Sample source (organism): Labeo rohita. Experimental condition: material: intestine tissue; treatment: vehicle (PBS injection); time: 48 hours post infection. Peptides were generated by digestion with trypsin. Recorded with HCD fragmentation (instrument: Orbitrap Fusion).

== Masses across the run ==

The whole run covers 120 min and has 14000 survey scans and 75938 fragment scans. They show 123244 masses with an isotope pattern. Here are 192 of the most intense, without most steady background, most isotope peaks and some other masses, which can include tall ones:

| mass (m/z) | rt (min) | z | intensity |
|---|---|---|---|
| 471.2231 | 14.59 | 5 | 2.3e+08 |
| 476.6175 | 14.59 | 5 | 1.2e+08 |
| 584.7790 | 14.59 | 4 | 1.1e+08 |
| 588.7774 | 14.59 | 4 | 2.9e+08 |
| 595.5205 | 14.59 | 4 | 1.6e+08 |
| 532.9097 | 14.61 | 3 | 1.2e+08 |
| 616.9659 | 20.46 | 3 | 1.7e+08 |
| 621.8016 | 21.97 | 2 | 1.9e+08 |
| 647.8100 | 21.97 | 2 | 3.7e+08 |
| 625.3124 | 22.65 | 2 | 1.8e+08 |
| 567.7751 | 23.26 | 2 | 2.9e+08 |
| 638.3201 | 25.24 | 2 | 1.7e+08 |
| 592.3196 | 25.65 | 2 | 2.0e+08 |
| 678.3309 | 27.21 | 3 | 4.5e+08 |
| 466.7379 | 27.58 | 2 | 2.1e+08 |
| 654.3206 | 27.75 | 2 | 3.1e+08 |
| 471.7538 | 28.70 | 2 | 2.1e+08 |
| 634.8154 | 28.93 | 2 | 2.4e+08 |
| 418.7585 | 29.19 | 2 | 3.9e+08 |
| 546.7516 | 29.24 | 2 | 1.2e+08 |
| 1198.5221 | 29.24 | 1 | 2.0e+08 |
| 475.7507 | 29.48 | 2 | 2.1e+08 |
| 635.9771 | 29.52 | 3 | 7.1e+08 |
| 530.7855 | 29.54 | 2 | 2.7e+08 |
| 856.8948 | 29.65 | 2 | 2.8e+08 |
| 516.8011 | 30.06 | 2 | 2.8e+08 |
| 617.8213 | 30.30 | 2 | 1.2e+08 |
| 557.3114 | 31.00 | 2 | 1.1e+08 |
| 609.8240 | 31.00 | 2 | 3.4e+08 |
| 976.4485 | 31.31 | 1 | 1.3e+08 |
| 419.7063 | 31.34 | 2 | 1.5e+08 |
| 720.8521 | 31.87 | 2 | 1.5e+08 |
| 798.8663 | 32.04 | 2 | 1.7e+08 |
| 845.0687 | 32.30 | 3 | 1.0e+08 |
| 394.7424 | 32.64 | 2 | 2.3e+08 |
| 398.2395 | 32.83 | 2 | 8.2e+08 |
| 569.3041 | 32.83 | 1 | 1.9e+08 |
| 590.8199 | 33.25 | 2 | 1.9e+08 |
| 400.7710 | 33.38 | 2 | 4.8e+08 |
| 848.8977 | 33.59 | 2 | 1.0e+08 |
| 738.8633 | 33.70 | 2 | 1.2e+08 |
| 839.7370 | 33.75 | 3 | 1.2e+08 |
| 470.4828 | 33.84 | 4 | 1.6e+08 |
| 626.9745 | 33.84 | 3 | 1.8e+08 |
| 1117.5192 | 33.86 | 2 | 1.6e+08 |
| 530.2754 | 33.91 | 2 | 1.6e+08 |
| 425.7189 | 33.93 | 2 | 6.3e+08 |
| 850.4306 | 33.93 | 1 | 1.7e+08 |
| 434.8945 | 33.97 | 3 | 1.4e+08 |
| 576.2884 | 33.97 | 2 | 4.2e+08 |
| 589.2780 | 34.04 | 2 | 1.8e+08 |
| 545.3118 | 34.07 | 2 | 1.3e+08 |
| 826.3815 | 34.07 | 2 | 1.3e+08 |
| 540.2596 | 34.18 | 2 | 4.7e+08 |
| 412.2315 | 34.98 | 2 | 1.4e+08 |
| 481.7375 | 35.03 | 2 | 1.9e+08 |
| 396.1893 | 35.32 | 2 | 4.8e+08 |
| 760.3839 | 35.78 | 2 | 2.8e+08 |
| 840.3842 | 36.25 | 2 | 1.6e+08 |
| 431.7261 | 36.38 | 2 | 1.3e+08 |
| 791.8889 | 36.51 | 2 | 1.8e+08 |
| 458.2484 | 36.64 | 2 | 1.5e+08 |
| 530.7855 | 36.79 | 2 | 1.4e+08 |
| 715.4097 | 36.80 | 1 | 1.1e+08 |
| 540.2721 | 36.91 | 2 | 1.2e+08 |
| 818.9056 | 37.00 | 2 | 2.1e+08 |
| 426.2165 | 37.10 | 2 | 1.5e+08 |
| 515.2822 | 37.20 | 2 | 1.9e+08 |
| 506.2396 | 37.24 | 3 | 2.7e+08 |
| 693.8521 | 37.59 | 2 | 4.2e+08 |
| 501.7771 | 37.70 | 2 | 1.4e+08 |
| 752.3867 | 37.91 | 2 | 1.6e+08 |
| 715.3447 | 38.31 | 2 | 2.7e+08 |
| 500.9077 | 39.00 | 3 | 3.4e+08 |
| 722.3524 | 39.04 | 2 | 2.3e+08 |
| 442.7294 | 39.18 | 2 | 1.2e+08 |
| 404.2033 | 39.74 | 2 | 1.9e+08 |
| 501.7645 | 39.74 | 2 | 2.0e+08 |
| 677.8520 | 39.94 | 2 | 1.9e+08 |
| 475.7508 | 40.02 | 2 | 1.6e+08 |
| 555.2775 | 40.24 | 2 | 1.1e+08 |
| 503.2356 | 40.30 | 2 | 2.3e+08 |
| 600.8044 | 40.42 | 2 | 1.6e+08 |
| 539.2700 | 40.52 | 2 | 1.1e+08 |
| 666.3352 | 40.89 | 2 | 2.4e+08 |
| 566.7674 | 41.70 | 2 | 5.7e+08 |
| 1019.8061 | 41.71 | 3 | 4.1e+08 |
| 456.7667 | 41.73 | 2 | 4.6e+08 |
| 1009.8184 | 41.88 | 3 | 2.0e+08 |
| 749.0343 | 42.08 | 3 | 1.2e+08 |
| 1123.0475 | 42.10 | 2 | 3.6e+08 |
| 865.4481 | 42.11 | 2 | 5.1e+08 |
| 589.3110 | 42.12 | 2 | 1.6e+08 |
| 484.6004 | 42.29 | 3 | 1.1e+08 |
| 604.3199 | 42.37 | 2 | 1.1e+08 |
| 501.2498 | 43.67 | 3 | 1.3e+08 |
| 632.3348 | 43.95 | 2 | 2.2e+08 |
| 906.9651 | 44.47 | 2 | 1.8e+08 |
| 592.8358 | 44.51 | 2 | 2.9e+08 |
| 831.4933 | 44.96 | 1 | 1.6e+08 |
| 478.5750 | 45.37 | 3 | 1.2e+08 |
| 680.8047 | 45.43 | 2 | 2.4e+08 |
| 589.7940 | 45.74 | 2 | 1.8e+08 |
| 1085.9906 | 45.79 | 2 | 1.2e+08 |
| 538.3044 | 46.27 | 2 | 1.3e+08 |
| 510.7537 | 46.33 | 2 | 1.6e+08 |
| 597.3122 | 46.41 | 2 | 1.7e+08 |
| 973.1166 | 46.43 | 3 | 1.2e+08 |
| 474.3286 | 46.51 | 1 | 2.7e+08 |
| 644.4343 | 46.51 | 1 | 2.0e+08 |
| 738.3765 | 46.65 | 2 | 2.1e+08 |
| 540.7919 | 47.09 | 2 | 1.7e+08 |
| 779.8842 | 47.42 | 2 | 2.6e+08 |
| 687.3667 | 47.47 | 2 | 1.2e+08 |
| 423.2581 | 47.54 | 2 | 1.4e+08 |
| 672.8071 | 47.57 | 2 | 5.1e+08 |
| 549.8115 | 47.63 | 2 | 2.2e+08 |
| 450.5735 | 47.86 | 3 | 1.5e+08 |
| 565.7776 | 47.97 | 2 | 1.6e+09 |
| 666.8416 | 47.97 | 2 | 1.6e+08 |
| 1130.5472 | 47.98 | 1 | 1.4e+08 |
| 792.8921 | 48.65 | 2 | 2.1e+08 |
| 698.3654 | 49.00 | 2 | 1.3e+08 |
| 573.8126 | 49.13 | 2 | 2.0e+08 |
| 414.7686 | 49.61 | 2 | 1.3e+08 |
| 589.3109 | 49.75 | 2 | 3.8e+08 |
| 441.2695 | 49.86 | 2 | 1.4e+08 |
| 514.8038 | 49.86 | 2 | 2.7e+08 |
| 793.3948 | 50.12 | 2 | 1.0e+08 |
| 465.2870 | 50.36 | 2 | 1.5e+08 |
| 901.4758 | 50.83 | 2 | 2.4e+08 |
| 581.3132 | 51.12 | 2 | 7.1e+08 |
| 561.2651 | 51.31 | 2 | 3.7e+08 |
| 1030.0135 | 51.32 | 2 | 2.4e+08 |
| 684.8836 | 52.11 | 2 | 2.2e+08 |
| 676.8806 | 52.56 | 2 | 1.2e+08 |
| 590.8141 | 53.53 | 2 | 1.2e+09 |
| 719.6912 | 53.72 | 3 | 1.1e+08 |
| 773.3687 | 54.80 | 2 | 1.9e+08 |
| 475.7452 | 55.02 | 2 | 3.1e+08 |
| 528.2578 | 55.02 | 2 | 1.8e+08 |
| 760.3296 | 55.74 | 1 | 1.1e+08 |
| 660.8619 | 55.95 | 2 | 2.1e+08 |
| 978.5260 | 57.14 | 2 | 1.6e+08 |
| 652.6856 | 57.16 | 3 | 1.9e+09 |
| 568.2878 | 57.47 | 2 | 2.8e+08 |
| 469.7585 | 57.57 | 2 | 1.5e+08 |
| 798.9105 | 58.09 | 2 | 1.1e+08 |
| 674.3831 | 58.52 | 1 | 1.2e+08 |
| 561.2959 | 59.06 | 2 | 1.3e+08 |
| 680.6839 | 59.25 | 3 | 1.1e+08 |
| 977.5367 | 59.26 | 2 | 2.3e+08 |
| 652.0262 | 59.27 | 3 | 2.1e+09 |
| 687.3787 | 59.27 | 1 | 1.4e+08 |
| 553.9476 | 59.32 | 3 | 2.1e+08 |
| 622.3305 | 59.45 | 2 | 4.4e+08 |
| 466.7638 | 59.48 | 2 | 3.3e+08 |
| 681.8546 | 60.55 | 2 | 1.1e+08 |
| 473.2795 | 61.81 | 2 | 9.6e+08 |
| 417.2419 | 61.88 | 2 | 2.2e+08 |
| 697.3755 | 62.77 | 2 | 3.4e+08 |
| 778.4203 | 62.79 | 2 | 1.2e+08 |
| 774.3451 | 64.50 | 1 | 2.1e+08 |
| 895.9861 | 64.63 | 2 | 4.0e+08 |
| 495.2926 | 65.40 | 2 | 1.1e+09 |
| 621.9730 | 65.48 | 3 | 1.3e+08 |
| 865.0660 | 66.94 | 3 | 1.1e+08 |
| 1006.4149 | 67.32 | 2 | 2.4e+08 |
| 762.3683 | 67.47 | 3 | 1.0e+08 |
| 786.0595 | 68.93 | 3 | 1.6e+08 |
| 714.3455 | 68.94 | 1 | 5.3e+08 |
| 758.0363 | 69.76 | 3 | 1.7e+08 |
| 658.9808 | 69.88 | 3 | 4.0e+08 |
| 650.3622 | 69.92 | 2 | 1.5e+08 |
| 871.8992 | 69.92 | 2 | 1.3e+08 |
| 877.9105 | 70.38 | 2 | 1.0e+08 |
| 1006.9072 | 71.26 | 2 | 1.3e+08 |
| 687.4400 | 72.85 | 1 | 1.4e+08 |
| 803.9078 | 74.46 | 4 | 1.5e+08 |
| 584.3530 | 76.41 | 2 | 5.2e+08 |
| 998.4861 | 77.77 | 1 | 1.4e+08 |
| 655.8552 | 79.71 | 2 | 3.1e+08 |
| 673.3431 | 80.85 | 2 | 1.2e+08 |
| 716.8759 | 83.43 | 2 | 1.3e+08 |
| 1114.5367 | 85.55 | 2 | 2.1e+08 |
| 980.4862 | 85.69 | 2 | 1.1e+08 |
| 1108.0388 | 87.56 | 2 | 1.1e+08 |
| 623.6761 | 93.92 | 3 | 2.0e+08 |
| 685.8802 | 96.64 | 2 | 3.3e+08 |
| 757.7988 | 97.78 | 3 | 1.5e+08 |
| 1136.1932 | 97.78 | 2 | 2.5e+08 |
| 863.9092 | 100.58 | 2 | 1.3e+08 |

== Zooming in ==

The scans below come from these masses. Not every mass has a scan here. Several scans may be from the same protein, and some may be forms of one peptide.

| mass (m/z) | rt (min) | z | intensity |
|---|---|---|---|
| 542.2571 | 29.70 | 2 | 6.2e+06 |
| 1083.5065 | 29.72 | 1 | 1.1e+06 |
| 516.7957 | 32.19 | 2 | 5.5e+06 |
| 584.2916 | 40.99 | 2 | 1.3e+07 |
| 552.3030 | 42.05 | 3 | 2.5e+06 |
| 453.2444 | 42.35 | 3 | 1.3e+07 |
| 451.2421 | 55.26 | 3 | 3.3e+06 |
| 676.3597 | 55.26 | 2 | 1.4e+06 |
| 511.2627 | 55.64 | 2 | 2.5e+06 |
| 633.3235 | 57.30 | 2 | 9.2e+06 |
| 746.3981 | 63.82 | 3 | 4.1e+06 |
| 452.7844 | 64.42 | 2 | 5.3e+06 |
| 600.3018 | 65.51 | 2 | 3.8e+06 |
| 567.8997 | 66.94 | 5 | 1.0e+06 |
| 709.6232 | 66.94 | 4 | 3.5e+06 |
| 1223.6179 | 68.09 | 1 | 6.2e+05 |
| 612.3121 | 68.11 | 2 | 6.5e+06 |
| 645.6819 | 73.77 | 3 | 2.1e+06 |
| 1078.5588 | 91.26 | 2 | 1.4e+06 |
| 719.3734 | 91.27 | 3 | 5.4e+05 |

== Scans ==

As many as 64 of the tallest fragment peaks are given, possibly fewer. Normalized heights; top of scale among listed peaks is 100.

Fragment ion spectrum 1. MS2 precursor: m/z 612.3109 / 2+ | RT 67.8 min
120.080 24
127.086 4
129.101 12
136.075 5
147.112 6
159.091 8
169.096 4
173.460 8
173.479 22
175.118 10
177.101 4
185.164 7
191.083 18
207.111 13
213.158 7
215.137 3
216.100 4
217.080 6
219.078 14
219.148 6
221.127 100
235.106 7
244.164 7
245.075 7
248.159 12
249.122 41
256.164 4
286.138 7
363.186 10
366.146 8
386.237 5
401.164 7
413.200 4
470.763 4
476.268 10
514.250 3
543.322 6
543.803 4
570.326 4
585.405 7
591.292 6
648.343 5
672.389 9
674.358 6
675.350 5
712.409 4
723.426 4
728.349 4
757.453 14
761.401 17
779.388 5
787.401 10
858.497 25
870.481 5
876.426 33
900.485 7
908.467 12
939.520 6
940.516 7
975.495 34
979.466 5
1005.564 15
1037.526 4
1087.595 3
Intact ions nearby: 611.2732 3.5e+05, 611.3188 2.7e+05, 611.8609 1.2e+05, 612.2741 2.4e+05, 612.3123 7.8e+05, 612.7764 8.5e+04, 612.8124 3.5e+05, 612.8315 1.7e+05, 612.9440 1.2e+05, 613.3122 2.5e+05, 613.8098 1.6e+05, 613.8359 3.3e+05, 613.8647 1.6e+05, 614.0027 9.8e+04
Rank 1: TFVDGLDIDTK, almost certain, 99%
Protein: Collagen alpha-6(VI) chain (H4Q32_017381, A0ABQ8LZM1)
Marked peaks: 120.080 = imm. F, 129.101 = y1-H2O, 147.112 = y1, 217.080 = int DT, 221.127 = a2, 248.159 = y2, 249.122 = b2, 286.138 = int DGL, 363.186 = y3, 401.164 = int DGLD, 476.268 = y4, 591.292 = y5, 761.401 = y7, 876.426 = y8, 975.495 = y9

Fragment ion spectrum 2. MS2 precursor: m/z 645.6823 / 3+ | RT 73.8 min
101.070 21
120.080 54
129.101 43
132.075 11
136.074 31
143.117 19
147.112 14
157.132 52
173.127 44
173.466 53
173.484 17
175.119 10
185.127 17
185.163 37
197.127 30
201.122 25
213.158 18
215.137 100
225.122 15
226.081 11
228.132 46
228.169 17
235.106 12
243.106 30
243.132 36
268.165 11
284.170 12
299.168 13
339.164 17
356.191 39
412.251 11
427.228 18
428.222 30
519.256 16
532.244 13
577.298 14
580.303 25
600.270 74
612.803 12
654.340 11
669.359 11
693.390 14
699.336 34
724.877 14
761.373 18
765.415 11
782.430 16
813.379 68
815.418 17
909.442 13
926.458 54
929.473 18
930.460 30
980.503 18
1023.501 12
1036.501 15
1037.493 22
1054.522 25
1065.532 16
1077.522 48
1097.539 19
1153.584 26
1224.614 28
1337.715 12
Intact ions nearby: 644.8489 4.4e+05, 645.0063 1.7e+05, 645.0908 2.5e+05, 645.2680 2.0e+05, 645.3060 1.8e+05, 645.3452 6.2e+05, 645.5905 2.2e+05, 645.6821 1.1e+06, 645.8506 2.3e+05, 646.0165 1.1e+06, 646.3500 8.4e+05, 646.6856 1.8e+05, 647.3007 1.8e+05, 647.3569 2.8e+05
Rank 1: ELLNQLAVQLNVGDGSHK, almost certain, 99%
Protein: Collagen alpha-6(VI) chain (H4Q32_017381, A0ABQ8LZM1)
Marked peaks: 101.070 = imm. Q, 129.101 = y1-H2O, 147.112 = y1, 157.132 = int LA-CO, 185.127 = int LA, 215.137 = a2, 225.122 = b2-H2O, 228.132 = int LN, 243.106 = int NQ, 243.132 = b2, 284.170 = y2, 299.168 = int AVQ, 356.191 = int LNQ, 412.251 = int QLAV, 427.228 = int NQLA, 428.222 = y4, 519.256 = y10-NH3++, 577.298 = y11++, 580.303 = b5-H2O, 600.270 = y6, 669.359 = y13++, 693.390 = b6-H2O, 699.336 = y7, 724.877 = y14-NH3++, 765.415 = b7-NH3, 782.430 = b7, 813.379 = y8, 909.442 = y9-NH3, 926.458 = y9, 1036.501 = y10-H2O, 1037.493 = y10-NH3, 1054.522 = y10, 1153.584 = y11, 1224.614 = y12, 1337.715 = y13

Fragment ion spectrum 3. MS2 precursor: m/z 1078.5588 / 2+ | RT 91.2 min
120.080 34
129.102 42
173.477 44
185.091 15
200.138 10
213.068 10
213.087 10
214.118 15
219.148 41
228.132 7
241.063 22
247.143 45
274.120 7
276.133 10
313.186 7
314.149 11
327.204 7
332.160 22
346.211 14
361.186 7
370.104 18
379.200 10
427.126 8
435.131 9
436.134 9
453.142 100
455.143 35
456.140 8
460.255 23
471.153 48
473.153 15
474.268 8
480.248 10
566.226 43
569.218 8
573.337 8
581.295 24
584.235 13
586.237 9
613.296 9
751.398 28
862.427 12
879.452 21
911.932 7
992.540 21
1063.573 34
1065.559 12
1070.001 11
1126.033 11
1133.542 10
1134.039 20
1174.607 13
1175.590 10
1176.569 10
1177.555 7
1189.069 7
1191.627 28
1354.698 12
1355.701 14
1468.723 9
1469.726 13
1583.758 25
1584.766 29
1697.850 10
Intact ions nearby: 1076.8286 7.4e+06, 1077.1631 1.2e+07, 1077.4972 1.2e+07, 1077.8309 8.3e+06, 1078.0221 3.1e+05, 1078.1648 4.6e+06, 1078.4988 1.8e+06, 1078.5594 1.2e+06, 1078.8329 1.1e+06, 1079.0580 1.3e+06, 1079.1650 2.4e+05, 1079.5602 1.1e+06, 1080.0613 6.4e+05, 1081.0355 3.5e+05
Rank 1: FVVNIDNYQALQGLTTTMK, almost certain, 99%
Protein: Collagen alpha-6(VI) chain (H4Q32_017381, A0ABQ8LZM1)
Marked peaks: 120.080 = imm. F, 129.102 = y1-H2O, 219.148 = a2, 247.143 = b2, 313.186 = int VVN, 327.204 = int VNI, 346.211 = b3, 361.186 = y3-H2O, 379.200 = y3, 460.255 = b4, 480.248 = y4, 573.337 = b5, 581.295 = y5, 751.398 = y7, 862.427 = y8-NH3, 879.452 = y8, 992.540 = y9, 1063.573 = y10, 1174.607 = y11-NH3, 1191.627 = y11, 1354.698 = y12, 1355.701 = y12 isotope, 1468.723 = y13, 1469.726 = y13 isotope, 1583.758 = y14, 1584.766 = y14 isotope

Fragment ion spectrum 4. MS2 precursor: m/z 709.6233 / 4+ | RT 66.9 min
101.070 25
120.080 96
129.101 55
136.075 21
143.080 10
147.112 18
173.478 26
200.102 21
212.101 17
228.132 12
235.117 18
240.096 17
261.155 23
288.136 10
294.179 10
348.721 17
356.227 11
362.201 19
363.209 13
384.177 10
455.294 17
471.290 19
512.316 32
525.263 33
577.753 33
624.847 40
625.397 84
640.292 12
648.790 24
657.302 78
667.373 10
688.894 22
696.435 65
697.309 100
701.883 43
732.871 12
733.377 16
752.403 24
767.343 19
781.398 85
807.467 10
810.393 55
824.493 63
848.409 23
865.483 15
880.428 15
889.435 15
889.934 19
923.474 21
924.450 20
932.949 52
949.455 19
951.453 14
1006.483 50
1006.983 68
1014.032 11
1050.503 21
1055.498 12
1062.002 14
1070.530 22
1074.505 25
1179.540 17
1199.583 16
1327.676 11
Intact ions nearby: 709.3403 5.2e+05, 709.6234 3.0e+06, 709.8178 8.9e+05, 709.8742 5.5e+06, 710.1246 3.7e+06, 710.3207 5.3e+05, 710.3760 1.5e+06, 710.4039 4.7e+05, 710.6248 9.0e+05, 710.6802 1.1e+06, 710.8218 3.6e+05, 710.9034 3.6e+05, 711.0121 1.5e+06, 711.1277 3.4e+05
Rank 1: KVQVGLAQFSTDPHKEFLIGDYTNK, almost certain, 99%
Protein: Collagen alpha-6(VI) chain (H4Q32_017381, A0ABQ8LZM1)
Marked peaks: 101.070 = imm. Q, 120.080 = imm. F, 129.101 = y1-H2O, 136.075 = imm. Y, 147.112 = y1, 200.102 = int AQ, 228.132 = int VQ, 235.117 = int PH, 261.155 = y2, 348.721 = b7++, 356.227 = b3, 362.201 = y3, 363.209 = int PHK, 455.294 = b4, 512.316 = b5, 525.263 = y4, 625.397 = b6, 640.292 = y5, 696.435 = b7, 697.309 = y6, 732.871 = y12++, 733.377 = y12++ isotope, 752.403 = int PHKEFL, 781.398 = y13++, 807.467 = b8-NH3, 810.393 = y7, 824.493 = b8, 880.428 = y15-H2O++, 889.435 = y15++, 889.934 = y15++ isotope, 923.474 = y8, 932.949 = y16++, 1006.483 = y17++, 1006.983 = y17++ isotope, 1062.002 = y18-NH3++, 1199.583 = y10, 1327.676 = y11

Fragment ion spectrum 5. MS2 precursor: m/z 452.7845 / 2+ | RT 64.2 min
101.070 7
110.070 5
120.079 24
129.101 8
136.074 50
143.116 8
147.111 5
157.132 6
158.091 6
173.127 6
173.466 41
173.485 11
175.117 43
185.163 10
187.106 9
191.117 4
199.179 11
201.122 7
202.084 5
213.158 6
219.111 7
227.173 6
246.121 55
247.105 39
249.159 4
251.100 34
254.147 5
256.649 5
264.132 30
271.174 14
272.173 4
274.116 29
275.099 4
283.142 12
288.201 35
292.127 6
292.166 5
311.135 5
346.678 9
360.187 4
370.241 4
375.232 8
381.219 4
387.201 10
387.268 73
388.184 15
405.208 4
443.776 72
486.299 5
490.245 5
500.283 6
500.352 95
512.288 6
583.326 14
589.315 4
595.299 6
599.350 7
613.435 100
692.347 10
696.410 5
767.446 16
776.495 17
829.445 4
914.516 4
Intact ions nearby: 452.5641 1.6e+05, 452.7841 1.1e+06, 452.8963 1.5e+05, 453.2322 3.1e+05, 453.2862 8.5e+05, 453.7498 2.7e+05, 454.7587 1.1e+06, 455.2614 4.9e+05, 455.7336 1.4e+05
Rank 1: QYLLVLR, almost certain, 99%
Protein: Collagen alpha-6(VI) chain (H4Q32_017381, A0ABQ8LZM1)
Marked peaks: 101.070 = a1, 136.074 = imm. Y, 158.091 = y1-NH3, 175.117 = y1, 185.163 = int LV-CO, 199.179 = int LL-CO, 213.158 = int LV, 227.173 = int LL, 264.132 = a2, 271.174 = y2-NH3, 274.116 = b2-H2O, 275.099 = b2-NH3, 288.201 = y2, 292.127 = b2, 370.241 = y3-NH3, 387.201 = b3-H2O, 387.268 = y3, 388.184 = b3-NH3, 405.208 = b3, 443.776 = parent-H2O++, 500.283 = b4-H2O, 500.352 = y4, 599.350 = b5-H2O, 613.435 = y5, 776.495 = y6

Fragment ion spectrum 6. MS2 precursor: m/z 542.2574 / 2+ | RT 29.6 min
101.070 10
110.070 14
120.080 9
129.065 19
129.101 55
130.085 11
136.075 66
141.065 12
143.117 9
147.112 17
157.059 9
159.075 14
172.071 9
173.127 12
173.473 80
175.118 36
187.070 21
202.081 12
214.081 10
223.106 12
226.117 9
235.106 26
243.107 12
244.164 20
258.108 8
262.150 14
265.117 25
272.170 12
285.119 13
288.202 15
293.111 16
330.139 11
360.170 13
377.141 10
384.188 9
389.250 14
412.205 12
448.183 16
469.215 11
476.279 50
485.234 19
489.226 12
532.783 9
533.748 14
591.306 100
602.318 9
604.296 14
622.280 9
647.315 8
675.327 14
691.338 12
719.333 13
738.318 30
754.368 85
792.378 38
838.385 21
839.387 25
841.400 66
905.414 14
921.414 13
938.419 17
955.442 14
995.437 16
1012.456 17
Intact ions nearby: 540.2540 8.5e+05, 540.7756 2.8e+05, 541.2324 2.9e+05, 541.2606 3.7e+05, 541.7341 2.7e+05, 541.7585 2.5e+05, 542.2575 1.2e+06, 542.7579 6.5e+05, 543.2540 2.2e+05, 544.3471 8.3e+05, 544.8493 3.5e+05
Rank 1: AGNSYDSTLR, almost certain, 99%
Protein: Collagen alpha-6(VI) chain (H4Q32_017381, A0ABQ8LZM1)
Marked peaks: 101.070 = a2, 129.065 = b2, 136.075 = imm. Y, 172.071 = int GN, 175.118 = y1, 202.081 = int NS, 243.107 = b3, 288.202 = y2, 330.139 = b4, 389.250 = y3, 469.215 = y8-H2O++, 476.279 = y4, 591.306 = y5, 754.368 = y6, 841.400 = y7, 938.419 = y8-NH3, 955.442 = y8, 995.437 = y9-NH3, 1012.456 = y9

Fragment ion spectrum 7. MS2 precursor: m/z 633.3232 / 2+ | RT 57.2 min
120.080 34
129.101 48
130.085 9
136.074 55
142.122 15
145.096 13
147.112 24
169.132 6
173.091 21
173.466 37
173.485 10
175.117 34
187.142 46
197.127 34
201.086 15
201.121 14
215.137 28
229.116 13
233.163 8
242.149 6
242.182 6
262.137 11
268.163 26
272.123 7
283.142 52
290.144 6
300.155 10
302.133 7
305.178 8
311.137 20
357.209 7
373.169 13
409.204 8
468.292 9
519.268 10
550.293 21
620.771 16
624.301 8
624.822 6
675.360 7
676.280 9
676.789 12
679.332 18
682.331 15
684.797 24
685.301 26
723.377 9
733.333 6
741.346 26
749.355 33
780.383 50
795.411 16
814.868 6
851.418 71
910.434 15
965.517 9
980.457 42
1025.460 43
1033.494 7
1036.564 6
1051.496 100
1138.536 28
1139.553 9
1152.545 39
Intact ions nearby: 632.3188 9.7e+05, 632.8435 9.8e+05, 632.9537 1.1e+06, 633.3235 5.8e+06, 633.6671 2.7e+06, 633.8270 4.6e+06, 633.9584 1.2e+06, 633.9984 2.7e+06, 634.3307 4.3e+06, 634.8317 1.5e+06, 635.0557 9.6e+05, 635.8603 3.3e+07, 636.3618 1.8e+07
Rank 1: ITAEATEFIDR, almost certain, 99%
Protein: Collagen alpha-6(VI) chain (H4Q32_017381, A0ABQ8LZM1)
Marked peaks: 120.080 = imm. F, 145.096 = int TA-CO, 173.091 = int TA, 175.117 = y1, 187.142 = a2, 197.127 = b2-H2O, 201.086 = int AE, 201.121 = int ID-CO, 215.137 = b2, 229.116 = int ID, 268.163 = b3-H2O, 272.123 = int AEA, 290.144 = y2, 302.133 = int TAE, 373.169 = int TAEA, 550.293 = y4, 679.332 = y5, 780.383 = y6, 851.418 = y7, 980.457 = y8, 1033.494 = y9-H2O, 1051.496 = y9, 1152.545 = y10
Further peaks fit a co-eluting peptide: KLDDLYGTWR [z=2] - 242.182 = b2, 357.209 = b3, 795.411 = y6, 910.434 = y7, 1025.460 = y8, 1138.536 = y9

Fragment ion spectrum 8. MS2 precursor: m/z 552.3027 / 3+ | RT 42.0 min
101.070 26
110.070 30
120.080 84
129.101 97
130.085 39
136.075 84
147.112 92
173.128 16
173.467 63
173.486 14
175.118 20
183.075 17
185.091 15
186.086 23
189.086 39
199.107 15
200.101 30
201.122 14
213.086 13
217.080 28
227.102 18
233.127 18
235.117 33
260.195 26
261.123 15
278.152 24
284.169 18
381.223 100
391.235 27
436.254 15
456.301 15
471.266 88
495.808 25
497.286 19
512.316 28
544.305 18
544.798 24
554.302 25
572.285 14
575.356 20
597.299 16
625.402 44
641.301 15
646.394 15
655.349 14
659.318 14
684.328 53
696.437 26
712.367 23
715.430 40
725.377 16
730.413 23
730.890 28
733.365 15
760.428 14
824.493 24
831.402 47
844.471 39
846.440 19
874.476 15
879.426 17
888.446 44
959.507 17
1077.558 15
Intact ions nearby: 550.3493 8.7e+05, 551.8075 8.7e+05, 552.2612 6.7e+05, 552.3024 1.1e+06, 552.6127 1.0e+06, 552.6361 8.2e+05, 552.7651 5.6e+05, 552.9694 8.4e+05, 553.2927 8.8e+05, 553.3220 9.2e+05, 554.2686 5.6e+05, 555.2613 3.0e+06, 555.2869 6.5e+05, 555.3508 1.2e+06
Against scan 4, the neutral mass is about 1180.58 Da lighter. Recurring here: that scan's b5, b6, b7, b8 and y1.
Rank 1: KVQVGLAQFSTDPHK, almost certain, 99%
Protein: Collagen alpha-6(VI) chain (H4Q32_017381, A0ABQ8LZM1)
Marked peaks: 101.070 = imm. Q, 110.070 = imm. H, 120.080 = imm. F, 129.101 = y1-H2O, 130.085 = y1-NH3, 147.112 = y1, 284.169 = y2, 381.223 = y3, 512.316 = b5, 572.285 = y10++, 597.299 = y5, 625.402 = b6, 684.328 = y6, 696.437 = b7, 824.493 = b8, 831.402 = y7

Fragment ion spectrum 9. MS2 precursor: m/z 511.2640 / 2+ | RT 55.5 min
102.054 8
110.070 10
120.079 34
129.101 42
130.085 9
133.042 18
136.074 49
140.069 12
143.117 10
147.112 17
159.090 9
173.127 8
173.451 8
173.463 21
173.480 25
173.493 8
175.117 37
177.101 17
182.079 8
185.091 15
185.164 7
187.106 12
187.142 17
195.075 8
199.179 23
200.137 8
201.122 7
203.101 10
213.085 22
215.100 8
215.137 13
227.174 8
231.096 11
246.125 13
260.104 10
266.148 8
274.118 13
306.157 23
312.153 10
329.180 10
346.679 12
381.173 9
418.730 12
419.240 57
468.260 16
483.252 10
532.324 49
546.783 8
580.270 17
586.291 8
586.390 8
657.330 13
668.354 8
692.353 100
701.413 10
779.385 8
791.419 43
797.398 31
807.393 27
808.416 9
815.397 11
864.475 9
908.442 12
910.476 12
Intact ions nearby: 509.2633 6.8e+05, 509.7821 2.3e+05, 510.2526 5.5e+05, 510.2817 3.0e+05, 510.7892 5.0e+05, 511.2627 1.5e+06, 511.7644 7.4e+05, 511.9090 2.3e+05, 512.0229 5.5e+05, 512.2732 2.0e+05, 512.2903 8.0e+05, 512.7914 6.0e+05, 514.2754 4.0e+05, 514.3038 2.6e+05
Rank 1: ETVC[Carbamidomethyl]ILMR, almost certain, 99%
Protein: Collagen alpha-6(VI) chain (H4Q32_017381, A0ABQ8LZM1)
Marked peaks: 102.054 = a1, 133.042 = imm. C(cam), 175.117 = y1, 203.101 = a2, 213.085 = b2-H2O, 231.096 = b2, 306.157 = y2, 312.153 = b3-H2O, 346.679 = y5++, 419.240 = y3, 532.324 = y4, 692.353 = y5, 791.419 = y6
Further peaks fit a co-eluting peptide: LTNLFEER [z=2] - 215.137 = b2, 329.180 = b3, 580.270 = y4, 807.393 = y6, 908.442 = y7

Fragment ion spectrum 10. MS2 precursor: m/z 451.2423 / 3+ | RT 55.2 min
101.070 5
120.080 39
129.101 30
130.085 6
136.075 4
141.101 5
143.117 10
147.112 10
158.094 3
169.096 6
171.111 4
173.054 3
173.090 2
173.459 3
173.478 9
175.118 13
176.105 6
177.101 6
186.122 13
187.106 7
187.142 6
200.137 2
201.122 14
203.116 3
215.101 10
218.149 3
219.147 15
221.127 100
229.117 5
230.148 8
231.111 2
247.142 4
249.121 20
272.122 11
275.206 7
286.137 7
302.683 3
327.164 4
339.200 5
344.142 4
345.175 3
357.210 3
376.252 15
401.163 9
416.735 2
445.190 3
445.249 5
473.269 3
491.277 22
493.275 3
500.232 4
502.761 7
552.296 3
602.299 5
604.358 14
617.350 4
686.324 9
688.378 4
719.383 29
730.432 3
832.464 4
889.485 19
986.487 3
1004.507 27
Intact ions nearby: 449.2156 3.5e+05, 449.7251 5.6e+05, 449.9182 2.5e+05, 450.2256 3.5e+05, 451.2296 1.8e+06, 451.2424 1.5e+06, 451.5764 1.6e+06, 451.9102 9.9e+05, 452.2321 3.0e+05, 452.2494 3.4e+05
Against scan 1, the neutral mass is about 128.10 Da heavier. The peaks in common include scan 1's b2 and y1. Moved by the same mass: scan 1's y2 to 376.252 (y3 here), y3 to 491.277 (y4 here), y4 to 604.358 (y5 here), y5 to 719.383 (y6 here), y7 to 889.485 (y8 here).
Rank 1: TFVDGLDIDTKK, almost certain, 99%
Protein: Collagen alpha-6(VI) chain (H4Q32_017381, A0ABQ8LZM1)
Marked peaks: 120.080 = imm. F, 129.101 = y1-H2O, 130.085 = y1-NH3, 143.117 = int GL-CO, 147.112 = y1, 171.111 = int GL, 173.054 = int DG, 187.106 = int VD-CO, 201.122 = int LD-CO, 215.101 = int VD, 219.147 = int FV-CO, 221.127 = a2, 229.117 = int LD, 230.148 = int TK, 231.111 = b2-H2O, 247.142 = int FV, 249.121 = b2, 272.122 = int VDG, 275.206 = y2, 286.137 = int DGL, 302.683 = y5++, 327.164 = int DTK-H2O, 344.142 = int DID, 345.175 = int DTK, 376.252 = y3, 401.163 = int DGLD, 416.735 = y7++, 445.190 = int DIDT, 445.249 = y8++, 473.269 = y4-H2O, 491.277 = y4, 502.761 = y9++, 552.296 = y10++, 604.358 = y5, 719.383 = y6, 832.464 = y7, 889.485 = y8, 986.487 = y9-H2O, 1004.507 = y9

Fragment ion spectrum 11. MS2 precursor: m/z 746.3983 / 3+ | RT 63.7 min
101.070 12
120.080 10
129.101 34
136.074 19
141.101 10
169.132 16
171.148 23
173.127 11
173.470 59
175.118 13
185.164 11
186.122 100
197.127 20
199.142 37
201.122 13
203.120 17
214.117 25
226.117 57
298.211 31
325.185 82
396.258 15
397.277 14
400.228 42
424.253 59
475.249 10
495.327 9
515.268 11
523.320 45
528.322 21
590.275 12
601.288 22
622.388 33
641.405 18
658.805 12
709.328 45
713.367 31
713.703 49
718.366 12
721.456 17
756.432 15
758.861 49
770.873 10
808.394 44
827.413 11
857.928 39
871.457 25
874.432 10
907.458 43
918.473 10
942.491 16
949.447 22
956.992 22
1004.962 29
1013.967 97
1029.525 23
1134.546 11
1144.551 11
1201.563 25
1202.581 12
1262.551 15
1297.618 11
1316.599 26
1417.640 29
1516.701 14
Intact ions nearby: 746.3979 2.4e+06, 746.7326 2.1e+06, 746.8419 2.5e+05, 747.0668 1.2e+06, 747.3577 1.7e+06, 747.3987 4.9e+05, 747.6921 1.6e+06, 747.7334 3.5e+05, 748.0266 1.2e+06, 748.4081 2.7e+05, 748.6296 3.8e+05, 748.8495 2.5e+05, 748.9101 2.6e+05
Rank 1: VPQVVVVVTDGDSADDIKGPAR, almost certain, 99%
Protein: Collagen alpha-6(VI) chain (H4Q32_017381, A0ABQ8LZM1)
Marked peaks: 101.070 = imm. Q, 169.132 = a2, 171.148 = int VV-CO, 173.127 = int VT-CO, 175.118 = y1, 186.122 = int KG, 197.127 = b2, 199.142 = int VV, 201.122 = int VT, 226.117 = int PQ, 298.211 = int VVV, 325.185 = b3, 396.258 = a4, 397.277 = int VVVV, 400.228 = y4, 424.253 = b4, 495.327 = a5, 515.268 = y10++, 523.320 = b5, 528.322 = y5, 601.288 = y12++, 622.388 = b6, 641.405 = y6, 658.805 = y13++, 709.328 = y14++, 713.367 = y21+++, 713.703 = y21+++ isotope, 721.456 = b7, 756.432 = y7, 758.861 = y15++, 808.394 = y16++, 857.928 = y17++, 871.457 = y8, 907.458 = y18++, 942.491 = y9, 956.992 = y19++, 1029.525 = y10, 1144.551 = y11, 1201.563 = y12, 1316.599 = y13, 1417.640 = y14, 1516.701 = y15

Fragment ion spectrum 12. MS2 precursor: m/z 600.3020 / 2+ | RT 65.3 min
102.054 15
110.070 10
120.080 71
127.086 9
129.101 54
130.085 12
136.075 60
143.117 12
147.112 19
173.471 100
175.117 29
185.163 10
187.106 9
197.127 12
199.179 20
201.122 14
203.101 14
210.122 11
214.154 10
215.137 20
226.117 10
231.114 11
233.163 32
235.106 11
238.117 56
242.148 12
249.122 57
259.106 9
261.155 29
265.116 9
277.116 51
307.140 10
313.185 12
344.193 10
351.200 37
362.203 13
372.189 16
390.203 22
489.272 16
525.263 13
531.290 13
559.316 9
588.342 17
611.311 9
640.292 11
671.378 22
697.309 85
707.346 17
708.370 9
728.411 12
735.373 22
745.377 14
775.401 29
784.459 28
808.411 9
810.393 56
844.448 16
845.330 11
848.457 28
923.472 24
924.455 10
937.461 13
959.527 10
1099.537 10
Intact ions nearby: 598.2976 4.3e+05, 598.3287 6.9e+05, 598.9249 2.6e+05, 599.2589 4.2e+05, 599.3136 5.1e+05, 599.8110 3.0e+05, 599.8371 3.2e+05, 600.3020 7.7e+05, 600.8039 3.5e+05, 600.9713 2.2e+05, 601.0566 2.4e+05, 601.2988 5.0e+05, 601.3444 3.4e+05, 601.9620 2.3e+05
Against scan 4, the neutral mass is about 1635.87 Da lighter. Recurring here: scan 4's y1, y2, y3, y4, y5, y6, y7 and y8.
Rank 1: EFLIGDYTNK, almost certain, 99%
Protein: Collagen alpha-6(VI) chain (H4Q32_017381, A0ABQ8LZM1)
Marked peaks: 102.054 = a1, 120.080 = imm. F, 129.101 = y1-H2O, 130.085 = y1-NH3, 136.075 = imm. Y, 147.112 = y1, 249.122 = a2, 259.106 = b2-H2O, 261.155 = y2, 265.116 = int YT, 277.116 = b2, 344.193 = y3-H2O, 362.203 = y3, 372.189 = b3-H2O, 390.203 = b3, 525.263 = y4, 640.292 = y5, 697.309 = y6, 810.393 = y7, 923.472 = y8

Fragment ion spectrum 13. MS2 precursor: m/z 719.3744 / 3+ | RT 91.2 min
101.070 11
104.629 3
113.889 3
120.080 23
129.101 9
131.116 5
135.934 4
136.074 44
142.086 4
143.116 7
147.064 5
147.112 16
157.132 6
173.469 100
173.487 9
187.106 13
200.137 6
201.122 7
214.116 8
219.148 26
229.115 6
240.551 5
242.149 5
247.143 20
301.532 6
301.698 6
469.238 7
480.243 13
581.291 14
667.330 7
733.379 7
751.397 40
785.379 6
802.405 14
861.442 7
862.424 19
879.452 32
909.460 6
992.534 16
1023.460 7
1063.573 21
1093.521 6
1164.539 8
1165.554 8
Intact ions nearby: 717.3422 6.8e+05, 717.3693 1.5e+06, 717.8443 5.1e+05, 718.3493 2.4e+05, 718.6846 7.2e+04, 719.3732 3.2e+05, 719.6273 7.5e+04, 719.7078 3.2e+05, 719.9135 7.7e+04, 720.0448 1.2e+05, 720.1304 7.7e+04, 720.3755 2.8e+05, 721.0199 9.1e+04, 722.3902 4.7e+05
The same neutral mass as scan 3, at another charge and at about the same time. Recurring here: that scan's b2, y4, y5, y7, y8, y9 and y10.
Rank 1: FVVNIDNYQALQGLTTTMK, almost certain, 99%
Protein: Collagen alpha-6(VI) chain (H4Q32_017381, A0ABQ8LZM1)
Marked peaks: 101.070 = imm. Q, 120.080 = imm. F, 129.101 = y1-H2O, 136.074 = imm. Y, 147.112 = y1, 201.122 = int ID-CO, 214.116 = int VN, 219.148 = a2, 229.115 = int ID, 242.149 = int LQ, 247.143 = b2, 480.243 = y4, 581.291 = y5, 733.379 = y7-H2O, 751.397 = y7, 785.379 = b7-NH3, 802.405 = b7, 861.442 = y8-H2O, 862.424 = y8-NH3, 879.452 = y8, 992.534 = y9, 1063.573 = y10, 1093.521 = b9

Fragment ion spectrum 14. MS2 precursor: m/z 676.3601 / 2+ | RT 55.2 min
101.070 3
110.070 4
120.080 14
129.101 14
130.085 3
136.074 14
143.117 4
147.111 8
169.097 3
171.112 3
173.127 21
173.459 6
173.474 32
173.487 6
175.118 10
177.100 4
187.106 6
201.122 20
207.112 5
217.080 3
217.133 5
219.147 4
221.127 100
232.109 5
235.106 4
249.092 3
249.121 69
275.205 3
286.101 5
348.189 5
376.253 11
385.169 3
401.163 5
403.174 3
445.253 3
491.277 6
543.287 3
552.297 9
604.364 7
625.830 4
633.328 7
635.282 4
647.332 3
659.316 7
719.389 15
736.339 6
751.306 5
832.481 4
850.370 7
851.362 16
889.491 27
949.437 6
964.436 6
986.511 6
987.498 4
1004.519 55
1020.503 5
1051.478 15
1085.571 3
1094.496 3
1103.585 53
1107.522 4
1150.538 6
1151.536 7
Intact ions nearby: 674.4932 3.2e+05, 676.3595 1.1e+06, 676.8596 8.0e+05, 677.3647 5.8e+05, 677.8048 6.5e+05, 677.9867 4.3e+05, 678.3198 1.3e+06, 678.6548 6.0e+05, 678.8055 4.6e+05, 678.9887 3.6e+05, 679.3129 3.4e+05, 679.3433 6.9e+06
Same neutral mass as scan 10, at another charge and at about the same time. Shared peaks include scan 10's y3, y4, y5, y6, y8, y8++, y9 and y10++.
Rank 1: TFVDGLDIDTKK, almost certain, 99%
Protein: Collagen alpha-6(VI) chain (H4Q32_017381, A0ABQ8LZM1)
Marked peaks: 120.080 = imm. F, 129.101 = y1-H2O, 130.085 = y1-NH3, 143.117 = int GL-CO, 147.111 = y1, 171.112 = int GL, 217.080 = int DT, 221.127 = a2, 249.121 = b2, 275.205 = y2, 348.189 = b3, 376.253 = y3, 401.163 = int DGLD, 445.253 = y8++, 491.277 = y4, 543.287 = y10-H2O++, 552.297 = y10++, 604.364 = y5, 625.830 = y11++, 719.389 = y6, 889.491 = y8, 986.511 = y9-H2O, 987.498 = y9-NH3, 1004.519 = y9, 1085.571 = y10-H2O, 1103.585 = y10

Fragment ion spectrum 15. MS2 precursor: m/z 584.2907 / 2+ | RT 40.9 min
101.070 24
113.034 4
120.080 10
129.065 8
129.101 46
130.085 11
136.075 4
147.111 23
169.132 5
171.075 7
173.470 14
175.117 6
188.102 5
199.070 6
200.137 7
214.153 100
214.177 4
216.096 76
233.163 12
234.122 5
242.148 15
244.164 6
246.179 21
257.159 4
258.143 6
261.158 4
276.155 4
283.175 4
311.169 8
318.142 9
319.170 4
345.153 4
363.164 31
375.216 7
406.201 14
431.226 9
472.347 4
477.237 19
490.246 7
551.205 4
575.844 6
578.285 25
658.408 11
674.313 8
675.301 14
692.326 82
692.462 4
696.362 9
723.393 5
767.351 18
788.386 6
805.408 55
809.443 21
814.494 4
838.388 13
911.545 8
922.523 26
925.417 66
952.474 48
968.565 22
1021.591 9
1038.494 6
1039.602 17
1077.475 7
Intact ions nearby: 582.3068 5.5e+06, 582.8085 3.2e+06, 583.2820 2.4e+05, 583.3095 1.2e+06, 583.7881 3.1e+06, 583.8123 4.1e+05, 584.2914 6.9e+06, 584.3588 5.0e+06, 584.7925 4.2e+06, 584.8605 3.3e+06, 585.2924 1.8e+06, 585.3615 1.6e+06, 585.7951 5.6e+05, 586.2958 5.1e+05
Rank 1: TNFLNTASGSR, almost certain, 99%
Protein: Collagen alpha-6(VI) chain (H4Q32_017381, A0ABQ8LZM1)
Marked peaks: 120.080 = imm. F, 175.117 = y1, 188.102 = a2, 199.070 = b2-NH3, 216.096 = b2, 319.170 = y3, 345.153 = b3-H2O, 363.164 = b3, 406.201 = y4, 477.237 = y5, 578.285 = y6, 674.313 = b6-NH3, 675.301 = y7-NH3, 692.326 = y7, 788.386 = y8-NH3, 805.408 = y8, 952.474 = y9
Further peaks fit a co-eluting peptide: KAGPGVGELIVK [z=2] - 147.111 = y1, 200.137 = b2, 246.179 = y2, 257.159 = b3, 472.347 = y4, 658.408 = y6, 696.362 = b8, 809.443 = b9, 814.494 = y8, 911.545 = y9, 922.523 = b10, 968.565 = y10, 1021.591 = b11, 1039.602 = y11

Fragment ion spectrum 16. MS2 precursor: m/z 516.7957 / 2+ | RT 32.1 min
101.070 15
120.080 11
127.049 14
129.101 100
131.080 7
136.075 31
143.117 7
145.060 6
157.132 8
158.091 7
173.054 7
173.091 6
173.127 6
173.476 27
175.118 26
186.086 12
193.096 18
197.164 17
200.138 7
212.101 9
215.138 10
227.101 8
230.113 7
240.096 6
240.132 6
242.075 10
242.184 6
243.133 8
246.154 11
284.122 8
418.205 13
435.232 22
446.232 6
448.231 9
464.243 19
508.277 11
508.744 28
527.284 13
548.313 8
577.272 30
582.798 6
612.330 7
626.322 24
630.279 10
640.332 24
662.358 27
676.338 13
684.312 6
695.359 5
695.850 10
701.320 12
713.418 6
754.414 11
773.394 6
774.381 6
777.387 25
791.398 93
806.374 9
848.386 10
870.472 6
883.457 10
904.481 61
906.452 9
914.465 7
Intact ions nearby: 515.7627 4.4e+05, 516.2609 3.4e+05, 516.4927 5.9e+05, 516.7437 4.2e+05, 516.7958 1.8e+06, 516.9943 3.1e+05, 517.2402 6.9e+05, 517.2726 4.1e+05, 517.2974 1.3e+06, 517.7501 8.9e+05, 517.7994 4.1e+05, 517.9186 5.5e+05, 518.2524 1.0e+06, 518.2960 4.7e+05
Rank 1: KIENLPYR, almost certain, 99%
Protein: Collagen alpha-6(VI) chain (H4Q32_017381, A0ABQ8LZM1)
Marked peaks: 136.075 = imm. Y, 158.091 = y1-NH3, 175.118 = y1, 242.184 = b2, 418.205 = y3-NH3, 435.232 = y3, 508.277 = parent-NH3++, 548.313 = y4, 662.358 = y5, 773.394 = y6-H2O, 791.398 = y6, 904.481 = y7

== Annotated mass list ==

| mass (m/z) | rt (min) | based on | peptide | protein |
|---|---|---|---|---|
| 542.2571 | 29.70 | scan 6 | AGNSYDSTLR | Collagen alpha-6(VI) chain (A0ABQ8LZM1) |
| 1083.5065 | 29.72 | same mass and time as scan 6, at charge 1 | AGNSYDSTLR | Collagen alpha-6(VI) chain (A0ABQ8LZM1) |
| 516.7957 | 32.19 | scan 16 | KIENLPYR | Collagen alpha-6(VI) chain (A0ABQ8LZM1) |
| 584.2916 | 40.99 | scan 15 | TNFLNTASGSR | Collagen alpha-6(VI) chain (A0ABQ8LZM1) |
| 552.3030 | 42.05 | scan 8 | KVQVGLAQFSTDPHK | Collagen alpha-6(VI) chain (A0ABQ8LZM1) |
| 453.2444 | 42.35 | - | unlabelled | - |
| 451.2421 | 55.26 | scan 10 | TFVDGLDIDTKK | Collagen alpha-6(VI) chain (A0ABQ8LZM1) |
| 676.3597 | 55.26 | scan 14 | TFVDGLDIDTKK | Collagen alpha-6(VI) chain (A0ABQ8LZM1) |
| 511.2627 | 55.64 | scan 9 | ETVC[Carbamidomethyl]ILMR | Collagen alpha-6(VI) chain (A0ABQ8LZM1) |
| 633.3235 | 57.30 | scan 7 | ITAEATEFIDR | Collagen alpha-6(VI) chain (A0ABQ8LZM1) |
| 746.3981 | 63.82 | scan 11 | VPQVVVVVTDGDSADDIKGPAR | Collagen alpha-6(VI) chain (A0ABQ8LZM1) |
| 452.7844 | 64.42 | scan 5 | QYLLVLR | Collagen alpha-6(VI) chain (A0ABQ8LZM1) |
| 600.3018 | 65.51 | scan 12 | EFLIGDYTNK | Collagen alpha-6(VI) chain (A0ABQ8LZM1) |
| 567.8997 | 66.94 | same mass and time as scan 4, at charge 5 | KVQVGLAQFSTDPHKEFLIGDYTNK | Collagen alpha-6(VI) chain (A0ABQ8LZM1) |
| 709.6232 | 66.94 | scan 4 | KVQVGLAQFSTDPHKEFLIGDYTNK | Collagen alpha-6(VI) chain (A0ABQ8LZM1) |
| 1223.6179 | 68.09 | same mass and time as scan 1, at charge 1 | TFVDGLDIDTK | Collagen alpha-6(VI) chain (A0ABQ8LZM1) |
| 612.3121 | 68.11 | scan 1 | TFVDGLDIDTK | Collagen alpha-6(VI) chain (A0ABQ8LZM1) |
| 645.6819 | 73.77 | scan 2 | ELLNQLAVQLNVGDGSHK | Collagen alpha-6(VI) chain (A0ABQ8LZM1) |
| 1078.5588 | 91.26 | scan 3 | FVVNIDNYQALQGLTTTMK | Collagen alpha-6(VI) chain (A0ABQ8LZM1) |
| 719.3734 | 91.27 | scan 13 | FVVNIDNYQALQGLTTTMK | Collagen alpha-6(VI) chain (A0ABQ8LZM1) |

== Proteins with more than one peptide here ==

- Scans 1, 2, 3, 4, 5, 6, 7, 8, 9, 10, 11, 12, 13, 14, 15 and 16: 14 peptides of Collagen alpha-6(VI) chain (H4Q32_017381, A0ABQ8LZM1). These scans cover residues 3-38, 44-51, 81-102, 135-161, 191-208, 229-239, 259-269 and 276-292 of its 2437 residues.